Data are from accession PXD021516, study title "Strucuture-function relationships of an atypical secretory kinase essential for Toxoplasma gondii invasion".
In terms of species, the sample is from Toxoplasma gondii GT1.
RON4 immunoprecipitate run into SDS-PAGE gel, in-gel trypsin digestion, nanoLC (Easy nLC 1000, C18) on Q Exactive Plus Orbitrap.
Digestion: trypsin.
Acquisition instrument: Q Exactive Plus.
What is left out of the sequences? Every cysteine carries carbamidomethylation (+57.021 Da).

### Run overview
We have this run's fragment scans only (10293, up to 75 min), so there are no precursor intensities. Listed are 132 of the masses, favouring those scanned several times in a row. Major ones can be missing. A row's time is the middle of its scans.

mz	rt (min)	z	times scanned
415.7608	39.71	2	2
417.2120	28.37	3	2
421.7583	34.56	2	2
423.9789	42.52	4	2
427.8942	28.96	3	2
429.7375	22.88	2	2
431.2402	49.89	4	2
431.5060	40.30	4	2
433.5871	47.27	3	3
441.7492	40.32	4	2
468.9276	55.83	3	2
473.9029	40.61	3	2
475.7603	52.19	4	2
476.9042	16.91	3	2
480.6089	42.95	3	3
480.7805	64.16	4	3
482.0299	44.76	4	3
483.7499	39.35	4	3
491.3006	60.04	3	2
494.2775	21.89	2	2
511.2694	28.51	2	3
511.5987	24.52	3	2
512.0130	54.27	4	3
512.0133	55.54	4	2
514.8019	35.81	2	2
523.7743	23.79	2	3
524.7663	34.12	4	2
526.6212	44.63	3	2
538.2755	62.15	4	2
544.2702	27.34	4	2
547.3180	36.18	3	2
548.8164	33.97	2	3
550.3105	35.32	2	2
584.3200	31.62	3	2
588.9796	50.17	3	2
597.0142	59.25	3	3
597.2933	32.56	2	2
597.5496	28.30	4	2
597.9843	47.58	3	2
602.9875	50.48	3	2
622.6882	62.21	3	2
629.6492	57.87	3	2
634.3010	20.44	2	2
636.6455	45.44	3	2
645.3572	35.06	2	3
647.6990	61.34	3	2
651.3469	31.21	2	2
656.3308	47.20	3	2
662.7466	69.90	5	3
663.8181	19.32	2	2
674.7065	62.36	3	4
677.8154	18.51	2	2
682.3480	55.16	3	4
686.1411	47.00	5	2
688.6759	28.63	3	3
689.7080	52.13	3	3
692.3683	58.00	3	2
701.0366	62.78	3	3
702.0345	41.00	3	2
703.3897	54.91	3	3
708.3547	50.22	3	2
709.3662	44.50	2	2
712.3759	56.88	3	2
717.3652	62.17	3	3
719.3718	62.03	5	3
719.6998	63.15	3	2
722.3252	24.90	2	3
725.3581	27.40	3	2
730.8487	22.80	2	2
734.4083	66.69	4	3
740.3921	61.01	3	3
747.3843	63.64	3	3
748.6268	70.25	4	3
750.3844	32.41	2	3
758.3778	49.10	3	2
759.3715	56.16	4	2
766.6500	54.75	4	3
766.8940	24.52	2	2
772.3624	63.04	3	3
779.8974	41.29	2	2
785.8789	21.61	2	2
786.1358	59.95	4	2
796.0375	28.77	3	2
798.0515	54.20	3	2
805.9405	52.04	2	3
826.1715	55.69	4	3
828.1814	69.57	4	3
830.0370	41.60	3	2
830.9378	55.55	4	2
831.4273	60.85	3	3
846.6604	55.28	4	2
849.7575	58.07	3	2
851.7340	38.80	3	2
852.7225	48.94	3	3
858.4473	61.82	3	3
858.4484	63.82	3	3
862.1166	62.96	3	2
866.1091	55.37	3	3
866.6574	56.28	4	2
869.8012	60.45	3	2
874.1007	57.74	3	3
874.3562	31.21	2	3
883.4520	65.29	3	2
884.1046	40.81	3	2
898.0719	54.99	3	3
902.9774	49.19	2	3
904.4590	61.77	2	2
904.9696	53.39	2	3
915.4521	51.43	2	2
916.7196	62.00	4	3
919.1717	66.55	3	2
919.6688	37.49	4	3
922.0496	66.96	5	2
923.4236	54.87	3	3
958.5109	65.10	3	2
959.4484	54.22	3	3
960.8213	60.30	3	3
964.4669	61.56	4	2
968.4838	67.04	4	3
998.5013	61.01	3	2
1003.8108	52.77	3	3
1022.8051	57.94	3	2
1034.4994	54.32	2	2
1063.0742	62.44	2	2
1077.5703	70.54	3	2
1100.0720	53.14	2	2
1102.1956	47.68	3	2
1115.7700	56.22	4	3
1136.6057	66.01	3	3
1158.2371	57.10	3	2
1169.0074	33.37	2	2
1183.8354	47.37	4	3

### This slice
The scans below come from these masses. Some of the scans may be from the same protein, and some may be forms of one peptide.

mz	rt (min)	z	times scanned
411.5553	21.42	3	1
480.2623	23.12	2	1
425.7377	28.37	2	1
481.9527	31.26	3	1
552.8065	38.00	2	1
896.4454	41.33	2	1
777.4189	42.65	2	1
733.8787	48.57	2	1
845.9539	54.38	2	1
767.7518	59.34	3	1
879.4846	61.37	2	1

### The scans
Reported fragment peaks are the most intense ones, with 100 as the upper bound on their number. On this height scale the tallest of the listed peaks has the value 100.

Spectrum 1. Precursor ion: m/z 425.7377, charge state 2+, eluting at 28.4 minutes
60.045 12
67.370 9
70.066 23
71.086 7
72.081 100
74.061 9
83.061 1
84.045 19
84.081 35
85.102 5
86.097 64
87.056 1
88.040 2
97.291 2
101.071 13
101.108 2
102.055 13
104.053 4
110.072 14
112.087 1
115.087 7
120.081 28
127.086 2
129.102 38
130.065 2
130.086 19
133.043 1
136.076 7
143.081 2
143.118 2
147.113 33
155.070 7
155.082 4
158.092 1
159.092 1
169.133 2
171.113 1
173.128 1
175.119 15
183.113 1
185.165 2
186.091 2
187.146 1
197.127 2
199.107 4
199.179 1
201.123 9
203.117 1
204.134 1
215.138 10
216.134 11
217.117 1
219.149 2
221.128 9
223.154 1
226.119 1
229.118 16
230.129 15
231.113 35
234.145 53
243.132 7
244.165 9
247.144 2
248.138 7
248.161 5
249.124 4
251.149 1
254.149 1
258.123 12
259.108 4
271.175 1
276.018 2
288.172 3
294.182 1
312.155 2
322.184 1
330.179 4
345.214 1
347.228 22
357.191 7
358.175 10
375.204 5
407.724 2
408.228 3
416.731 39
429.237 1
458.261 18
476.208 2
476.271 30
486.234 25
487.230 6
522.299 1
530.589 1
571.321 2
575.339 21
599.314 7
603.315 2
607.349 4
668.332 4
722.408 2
Ions assigned: {"y1": 147.113, "y2": 234.145, "y3": 347.228, "y4": 476.271, "y5": 575.339, "y5^2+": 288.172, "y6": 722.408, "b3": 375.204, "y1-H2O": 129.102, "y1-NH3": 130.086, "y2-H2O": 216.134, "y2-NH3": 217.117, "y4-H2O": 458.261, "y4-NH3^2+": 230.129, "b2-H2O": 258.123, "b2-NH3": 259.108, "b3-H2O": 357.191, "b3-NH3": 358.175, "b4-H2O": 486.234, "b5-H2O": 599.314, "a1": 101.071, "a2": 248.138, "p-H2O^2+": 416.731, "int. IS-CO": 173.128, "int. IS-H2O": 183.113, "int. IS": 201.123, "int. EI-CO": 215.138, "int. FV-CO": 219.149, "int. VE": 229.118, "int. EI": 243.132, "int. FV": 247.144, "int. VEIS": 429.237, "immonium S": 60.045, "immonium V": 72.081, "immonium E-H2O": 84.045, "immonium K-NH3": 84.081, "immonium L/I": 86.097, "immonium K": 101.108, "immonium E": 102.055, "immonium F": 120.081}
Candidates, best first:
1. QFVEISK	near certain
Source protein: Coatomer subunit delta (TGGT1_221522, S7UKG7)

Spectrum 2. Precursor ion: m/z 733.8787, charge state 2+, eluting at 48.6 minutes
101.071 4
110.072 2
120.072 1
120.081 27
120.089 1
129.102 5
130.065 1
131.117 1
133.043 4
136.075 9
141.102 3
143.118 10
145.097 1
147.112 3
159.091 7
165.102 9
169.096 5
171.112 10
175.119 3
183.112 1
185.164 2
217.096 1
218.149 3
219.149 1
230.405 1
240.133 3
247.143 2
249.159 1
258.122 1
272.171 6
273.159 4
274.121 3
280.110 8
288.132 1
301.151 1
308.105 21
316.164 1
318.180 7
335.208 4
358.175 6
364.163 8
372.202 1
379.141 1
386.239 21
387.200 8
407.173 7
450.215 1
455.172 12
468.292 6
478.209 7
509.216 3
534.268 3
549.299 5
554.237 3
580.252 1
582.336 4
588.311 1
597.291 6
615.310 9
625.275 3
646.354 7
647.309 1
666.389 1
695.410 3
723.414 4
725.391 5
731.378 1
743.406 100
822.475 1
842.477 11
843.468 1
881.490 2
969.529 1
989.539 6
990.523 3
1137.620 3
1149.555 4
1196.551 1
Ions assigned: {"y1": 147.112, "y2": 218.149, "y4": 386.239, "y5": 549.299, "y6": 646.354, "y7": 743.406, "y7^2+": 372.202, "y8": 842.477, "y9": 989.539, "b2": 171.112, "b3": 318.180, "b4": 478.209, "b5": 625.275, "y1-H2O": 129.102, "a2": 143.118, "a4": 450.215, "int. PA-CO": 141.102, "int. PA": 169.096, "int. VF-CO": 219.149, "int. PAA": 240.133, "int. VF": 247.143, "int. FC-CO": 280.110, "int. FC": 308.105, "int. PPY": 358.175, "int. VFC": 407.173, "int. FCF": 455.172, "int. VFCF": 554.237, "immonium F": 120.081, "immonium C(cam)": 133.043, "immonium Y": 136.075}
Candidates, best first:
1. AVFCFVPPYPAAK	near certain
Source protein: Uncharacterized protein (TGGT1_309600, S7UT46)

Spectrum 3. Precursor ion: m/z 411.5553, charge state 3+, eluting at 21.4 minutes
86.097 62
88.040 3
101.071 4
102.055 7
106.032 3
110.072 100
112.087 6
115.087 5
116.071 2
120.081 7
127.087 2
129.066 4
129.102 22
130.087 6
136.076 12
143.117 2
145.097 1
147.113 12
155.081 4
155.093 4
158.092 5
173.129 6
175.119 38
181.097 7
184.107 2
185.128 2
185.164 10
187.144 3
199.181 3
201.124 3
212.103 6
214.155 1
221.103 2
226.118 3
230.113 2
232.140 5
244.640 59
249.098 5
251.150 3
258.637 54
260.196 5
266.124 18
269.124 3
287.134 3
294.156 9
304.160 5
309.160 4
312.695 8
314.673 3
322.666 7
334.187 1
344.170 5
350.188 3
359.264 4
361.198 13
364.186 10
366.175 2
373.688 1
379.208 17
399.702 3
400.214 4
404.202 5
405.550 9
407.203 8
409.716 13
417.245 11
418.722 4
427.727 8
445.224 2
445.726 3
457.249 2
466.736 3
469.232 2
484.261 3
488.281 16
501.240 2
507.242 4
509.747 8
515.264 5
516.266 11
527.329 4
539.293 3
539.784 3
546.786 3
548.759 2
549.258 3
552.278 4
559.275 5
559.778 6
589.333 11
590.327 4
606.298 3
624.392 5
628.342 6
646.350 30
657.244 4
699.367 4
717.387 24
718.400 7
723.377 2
Ions assigned: {"y1": 175.119, "y2": 304.160, "y3": 417.245, "y4": 488.281, "y5": 589.333, "y6": 646.350, "y7": 717.387, "y8^2+": 427.727, "b2": 266.124, "b3": 379.208, "b4": 516.266, "b4^2+": 258.637, "b5^2+": 294.156, "b6^2+": 322.666, "y1-NH3": 158.092, "y2-NH3": 287.134, "y3-NH3": 400.214, "y6-H2O": 628.342, "y6-H2O^2+": 314.673, "y7-H2O^2+": 350.188, "y8-H2O^2+": 418.722, "y10-H2O^2+": 539.293, "y10-NH3^2+": 539.784, "b2-NH3": 249.098, "b3-H2O": 361.198, "b7-H2O^2+": 364.186, "b8-H2O^2+": 399.702, "p-H2O^3+": 405.550, "int. AG": 129.066, "int. AL": 185.128, "int. AGT-H2O": 212.103, "int. AGT": 230.113, "int. LH": 251.150, "immonium L/I": 86.097, "immonium Q": 101.071, "immonium E": 102.055, "immonium H": 110.072, "immonium R-NH3": 112.087}
Candidates, best first:
1. HQLHAGTALER	near certain
Source protein: Coatomer subunit delta (TGGT1_221522, S7UKG7)

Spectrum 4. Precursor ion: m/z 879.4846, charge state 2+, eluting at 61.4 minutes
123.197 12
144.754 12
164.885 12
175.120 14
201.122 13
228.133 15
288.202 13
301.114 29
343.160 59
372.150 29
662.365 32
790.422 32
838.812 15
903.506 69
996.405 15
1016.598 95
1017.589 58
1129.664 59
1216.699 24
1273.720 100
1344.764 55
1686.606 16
Ions assigned: {"y1": 175.120, "y2": 288.202, "y6": 662.365, "y7": 790.422, "y8": 903.506, "y9": 1016.598, "y10": 1129.664, "y11": 1216.699, "y12": 1273.720, "y13": 1344.764, "b2": 228.133, "b3": 343.160, "int. SI": 201.122, "int. NDA": 301.114, "int. NDAA": 372.150}
Candidates, best first:
1. INDAAGSIILQTMAALR	near certain
Source protein: Uncharacterized protein (TGGT1_309600, S7UT46)

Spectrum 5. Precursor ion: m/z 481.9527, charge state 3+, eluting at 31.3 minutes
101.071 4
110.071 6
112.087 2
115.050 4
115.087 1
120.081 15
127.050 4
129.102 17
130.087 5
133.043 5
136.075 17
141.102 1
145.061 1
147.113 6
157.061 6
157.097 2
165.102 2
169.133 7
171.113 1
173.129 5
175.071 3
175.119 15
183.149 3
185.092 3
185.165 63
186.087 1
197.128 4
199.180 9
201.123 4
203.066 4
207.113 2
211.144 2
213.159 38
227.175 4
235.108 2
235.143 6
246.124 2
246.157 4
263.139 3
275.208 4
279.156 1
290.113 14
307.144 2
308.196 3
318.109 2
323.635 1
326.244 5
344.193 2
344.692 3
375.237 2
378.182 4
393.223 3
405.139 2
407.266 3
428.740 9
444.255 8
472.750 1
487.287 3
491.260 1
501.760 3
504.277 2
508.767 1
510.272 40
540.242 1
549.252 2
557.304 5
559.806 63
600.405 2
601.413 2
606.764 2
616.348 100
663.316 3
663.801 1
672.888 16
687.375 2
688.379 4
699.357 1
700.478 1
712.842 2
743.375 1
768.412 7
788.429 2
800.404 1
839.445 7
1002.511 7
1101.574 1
Ions assigned: {"y1": 175.119, "y4": 444.255, "y7^2+": 393.223, "y8^2+": 428.740, "y9^2+": 510.272, "y10^2+": 559.806, "y11^2+": 616.348, "y12^2+": 672.888, "b2": 213.159, "b3": 326.244, "y3-H2O^2+": 165.102, "y7-NH3": 768.412, "y8-NH3": 839.445, "y9-NH3": 1002.511, "y9-NH3^2+": 501.760, "y10-NH3": 1101.574, "a2": 185.165, "int. GQ": 186.087, "int. LI-CO": 199.180, "int. YA-CO": 207.113, "int. LI": 227.175, "int. YA": 235.108, "int. VY-CO": 235.143, "int. VY": 263.139, "immonium Q": 101.071, "immonium R-NH3": 112.087, "immonium Y": 136.075}
Candidates, best first:
1. VLIVYAGQRPATR	near certain
Source protein: Uncharacterized protein (TGGT1_309600, S7UT46)

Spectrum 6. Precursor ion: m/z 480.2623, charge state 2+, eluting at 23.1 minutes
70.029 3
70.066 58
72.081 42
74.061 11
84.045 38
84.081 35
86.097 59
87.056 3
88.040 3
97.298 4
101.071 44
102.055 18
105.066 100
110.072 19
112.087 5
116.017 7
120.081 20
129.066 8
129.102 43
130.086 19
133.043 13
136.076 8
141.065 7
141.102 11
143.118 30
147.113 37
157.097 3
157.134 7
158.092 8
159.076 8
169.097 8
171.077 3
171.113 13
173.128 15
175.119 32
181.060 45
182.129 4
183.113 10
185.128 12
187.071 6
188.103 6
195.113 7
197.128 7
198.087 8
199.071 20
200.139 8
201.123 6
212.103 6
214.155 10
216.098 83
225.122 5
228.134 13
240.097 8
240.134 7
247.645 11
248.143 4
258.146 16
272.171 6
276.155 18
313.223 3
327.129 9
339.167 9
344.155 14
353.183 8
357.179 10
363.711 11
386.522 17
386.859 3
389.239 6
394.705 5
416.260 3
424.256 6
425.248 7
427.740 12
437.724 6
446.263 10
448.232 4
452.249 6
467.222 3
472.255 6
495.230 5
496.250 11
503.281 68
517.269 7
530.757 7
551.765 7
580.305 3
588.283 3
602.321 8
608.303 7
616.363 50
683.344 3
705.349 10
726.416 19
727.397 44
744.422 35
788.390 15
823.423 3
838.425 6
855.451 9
Ions assigned: {"y1": 147.113, "y2": 276.155, "y3": 389.239, "y4": 446.263, "y5": 503.281, "y6": 616.363, "y7": 744.422, "b2": 216.098, "b3": 344.155, "y1-H2O": 129.102, "y1-NH3": 130.086, "y2-H2O": 258.146, "y7-H2O": 726.416, "y7-NH3": 727.397, "y7-H2O^2+": 363.711, "y8-NH3": 855.451, "y8-H2O^2+": 427.740, "b2-H2O": 198.087, "b2-NH3": 199.071, "b3-NH3": 327.129, "b5-H2O": 496.250, "a2": 188.103, "int. LGG": 228.134, "int. GGLE": 357.179, "immonium E-H2O": 84.045, "immonium K-NH3": 84.081, "immonium L/I": 86.097, "immonium Q": 101.071, "immonium E": 102.055}
Candidates, best first:
1. SQQLGGLEK	near certain
Source protein: Uncharacterized protein (TGGT1_309600, S7UT46)

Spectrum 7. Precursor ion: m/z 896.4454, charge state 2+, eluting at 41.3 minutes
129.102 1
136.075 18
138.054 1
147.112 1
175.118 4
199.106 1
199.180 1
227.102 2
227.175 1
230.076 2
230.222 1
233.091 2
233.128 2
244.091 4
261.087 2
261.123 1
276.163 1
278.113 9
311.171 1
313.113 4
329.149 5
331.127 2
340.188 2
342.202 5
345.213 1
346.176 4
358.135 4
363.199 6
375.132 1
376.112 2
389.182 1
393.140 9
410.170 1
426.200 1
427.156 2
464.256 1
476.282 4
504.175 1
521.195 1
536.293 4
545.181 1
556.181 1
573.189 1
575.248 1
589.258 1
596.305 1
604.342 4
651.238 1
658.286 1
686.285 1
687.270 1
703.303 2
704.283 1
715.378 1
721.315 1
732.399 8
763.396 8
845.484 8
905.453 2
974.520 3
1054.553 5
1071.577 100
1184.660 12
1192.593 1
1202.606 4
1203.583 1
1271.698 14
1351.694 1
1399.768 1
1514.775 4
Ions assigned: {"y1": 175.118, "y2": 276.163, "y3": 363.199, "y4": 476.282, "y5": 604.342, "y6": 732.399, "y7": 845.484, "y8": 974.520, "y9": 1071.577, "y9^2+": 536.293, "y10": 1184.660, "y11": 1271.698, "y12": 1399.768, "y13": 1514.775, "b2": 278.113, "b3": 393.140, "b4": 521.195, "b6": 721.315, "y3-NH3": 346.176, "y6-NH3": 715.378, "y9-NH3": 1054.553, "b2-NH3": 261.087, "b3-H2O": 375.132, "b3-NH3": 376.112, "b4-NH3": 504.175, "b6-H2O": 703.303, "b6-NH3": 704.283, "int. PE-CO": 199.106, "int. PE": 227.102, "int. ND": 230.076, "int. DQ": 244.091, "int. DQS-H2O": 313.113, "int. DQS": 331.127, "int. LPE": 340.188, "int. NDQ": 358.135, "int. PEIQQ": 596.305, "immonium Y": 136.075}
Candidates, best first:
1. YNDQSLPEIQQLSTR	near certain
Source protein: Uncharacterized protein (TGGT1_309600, S7UT46)

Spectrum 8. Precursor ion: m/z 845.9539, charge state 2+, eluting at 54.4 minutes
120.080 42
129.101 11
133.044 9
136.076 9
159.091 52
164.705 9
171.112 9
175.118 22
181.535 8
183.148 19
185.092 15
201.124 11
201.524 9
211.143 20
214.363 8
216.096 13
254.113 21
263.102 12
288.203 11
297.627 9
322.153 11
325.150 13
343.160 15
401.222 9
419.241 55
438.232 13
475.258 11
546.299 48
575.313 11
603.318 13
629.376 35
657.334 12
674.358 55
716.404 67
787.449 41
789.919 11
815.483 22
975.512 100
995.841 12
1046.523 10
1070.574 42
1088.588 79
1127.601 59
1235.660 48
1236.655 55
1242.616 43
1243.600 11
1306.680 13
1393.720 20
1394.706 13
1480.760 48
Ions assigned: {"y1": 175.118, "y3": 419.241, "y5": 629.376, "y7": 815.483, "y9": 1088.588, "y10": 1235.660, "y11": 1306.680, "y12": 1393.720, "y13": 1480.760, "b2": 211.143, "b6": 603.318, "b7": 716.404, "b9": 975.512, "y9-H2O": 1070.574, "b5-H2O": 438.232, "a2": 183.148, "int. PS": 185.092, "int. PSSA": 343.160, "immonium F": 120.080, "immonium C(cam)": 133.044, "y10 iso1": 1236.655}
Candidates, best first:
1. LPSSAFLCVSPIPFR	near certain
Source protein: HEAT repeat-containing protein (TGGT1_266280, S7VQ97)

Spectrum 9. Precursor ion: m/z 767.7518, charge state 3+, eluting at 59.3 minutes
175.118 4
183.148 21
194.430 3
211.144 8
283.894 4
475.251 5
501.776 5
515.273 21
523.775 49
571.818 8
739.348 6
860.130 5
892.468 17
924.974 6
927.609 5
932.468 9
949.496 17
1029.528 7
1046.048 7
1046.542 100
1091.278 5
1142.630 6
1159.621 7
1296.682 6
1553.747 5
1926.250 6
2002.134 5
Ions assigned: {"y1": 175.118, "y6": 739.348, "y8": 949.496, "y8^2+": 475.251, "y9": 1046.542, "y9^2+": 523.775, "y10": 1159.621, "y11": 1296.682, "y18^2+": 1046.048, "b2": 211.144, "b8": 892.468, "b10": 1142.630, "b10^2+": 571.818, "y8-NH3": 932.468, "y9-NH3": 1029.528, "a2": 183.148}
Candidates, best first:
1. IPPDVEQILHLPPINMGVYR	very likely
Source protein: Uncharacterized protein (TGGT1_309600, S7UT46)

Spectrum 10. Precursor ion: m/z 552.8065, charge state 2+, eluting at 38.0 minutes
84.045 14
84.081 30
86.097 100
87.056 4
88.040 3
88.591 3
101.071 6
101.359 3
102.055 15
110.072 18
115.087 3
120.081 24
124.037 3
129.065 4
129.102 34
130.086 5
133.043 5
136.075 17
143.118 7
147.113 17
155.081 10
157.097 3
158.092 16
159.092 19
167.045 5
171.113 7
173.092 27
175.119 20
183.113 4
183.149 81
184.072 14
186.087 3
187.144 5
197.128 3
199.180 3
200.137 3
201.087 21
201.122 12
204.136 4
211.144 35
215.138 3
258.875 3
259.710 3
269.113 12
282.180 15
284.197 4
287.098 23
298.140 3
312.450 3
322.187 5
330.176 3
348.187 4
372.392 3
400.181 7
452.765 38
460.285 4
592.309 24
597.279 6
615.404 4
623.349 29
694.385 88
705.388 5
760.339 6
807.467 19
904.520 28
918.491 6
Ions assigned: {"y1": 175.119, "y4": 460.285, "y5": 623.349, "y6": 694.385, "y7": 807.467, "y8": 904.520, "y8^2+": 452.765, "b2": 201.087, "b3": 298.140, "y1-NH3": 158.092, "a2": 173.092, "int. PI-CO": 183.149, "int. LT-CO": 187.144, "int. LT-H2O": 197.128, "int. PI": 211.144, "int. LT": 215.138, "int. PIA": 282.180, "immonium E-H2O": 84.045, "immonium L/I": 86.097, "immonium E": 102.055, "immonium Y": 136.075}
Candidates, best first:
1. AEPIAYALTR	near certain
Source protein: Coatomer subunit delta (TGGT1_221522, S7UKG7)

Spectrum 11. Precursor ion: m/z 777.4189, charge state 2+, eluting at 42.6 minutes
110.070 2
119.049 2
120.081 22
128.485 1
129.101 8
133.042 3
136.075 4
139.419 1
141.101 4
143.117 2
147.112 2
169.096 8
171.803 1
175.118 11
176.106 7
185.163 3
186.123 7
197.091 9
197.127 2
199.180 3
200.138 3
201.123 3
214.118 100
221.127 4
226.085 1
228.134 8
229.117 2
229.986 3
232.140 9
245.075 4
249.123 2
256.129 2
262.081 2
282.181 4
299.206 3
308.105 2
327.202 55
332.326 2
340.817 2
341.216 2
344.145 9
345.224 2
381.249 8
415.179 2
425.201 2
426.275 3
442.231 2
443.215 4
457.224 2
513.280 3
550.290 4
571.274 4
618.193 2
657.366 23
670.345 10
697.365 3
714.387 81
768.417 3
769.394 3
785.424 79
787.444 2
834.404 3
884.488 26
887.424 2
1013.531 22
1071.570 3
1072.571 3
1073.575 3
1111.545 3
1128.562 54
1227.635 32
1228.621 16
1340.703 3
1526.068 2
Ions assigned: {"y1": 175.118, "y2": 232.140, "y3": 345.224, "y6": 657.366, "y7": 714.387, "y8": 785.424, "y9": 884.488, "y10": 1013.531, "y11": 1128.562, "y12": 1227.635, "y13": 1340.703, "b2": 214.118, "b3": 327.202, "b4": 426.275, "b6": 670.345, "y7-NH3": 697.365, "b2-NH3": 197.091, "a2": 186.123, "a3": 299.206, "p-H2O^2+": 768.417, "int. NI-CO": 200.138, "int. EV-CO": 201.123, "int. NI": 228.134, "int. EV": 229.117, "int. DE": 245.075, "int. GPT": 256.129, "int. VDE": 344.145, "int. DEVA": 415.179, "int. NIVD": 442.231, "int. VDEV": 443.215}
Candidates, best first:
1. VNIVDEVAGPTNLGR	near certain
Source protein: Uncharacterized protein (TGGT1_309600, S7UT46)

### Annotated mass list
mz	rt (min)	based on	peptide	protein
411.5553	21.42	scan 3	HQLHAGTALER	Coatomer subunit delta (S7UKG7)
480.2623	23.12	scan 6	SQQLGGLEK	Uncharacterized protein (S7UT46)
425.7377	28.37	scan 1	QFVEISK	Coatomer subunit delta (S7UKG7)
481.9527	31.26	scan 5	VLIVYAGQRPATR	Uncharacterized protein (S7UT46)
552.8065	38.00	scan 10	AEPIAYALTR	Coatomer subunit delta (S7UKG7)
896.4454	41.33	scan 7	YNDQSLPEIQQLSTR	Uncharacterized protein (S7UT46)
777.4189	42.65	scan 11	VNIVDEVAGPTNLGR	Uncharacterized protein (S7UT46)
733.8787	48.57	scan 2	AVFCFVPPYPAAK	Uncharacterized protein (S7UT46)
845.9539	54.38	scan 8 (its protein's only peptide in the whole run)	LPSSAFLCVSPIPFR	HEAT repeat-containing protein (S7VQ97) (rests on one peptide)
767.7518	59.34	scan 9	IPPDVEQILHLPPINMGVYR	Uncharacterized protein (S7UT46)
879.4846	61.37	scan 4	INDAAGSIILQTMAALR	Uncharacterized protein (S7UT46)

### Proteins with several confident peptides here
- Scans 1, 3 and 10: 3 peptides of Coatomer subunit delta (TGGT1_221522, S7UKG7). These scans cover residues 11-17, 277-287 and 552-561 of its 571 residues.
- Scans 2, 4, 5, 6, 7, 9 and 11: 7 peptides of Uncharacterized protein (TGGT1_309600, S7UT46). These scans cover residues 286-300, 338-346, 391-407, 576-588, 698-710, 738-752 and 776-795 of its 960 residues.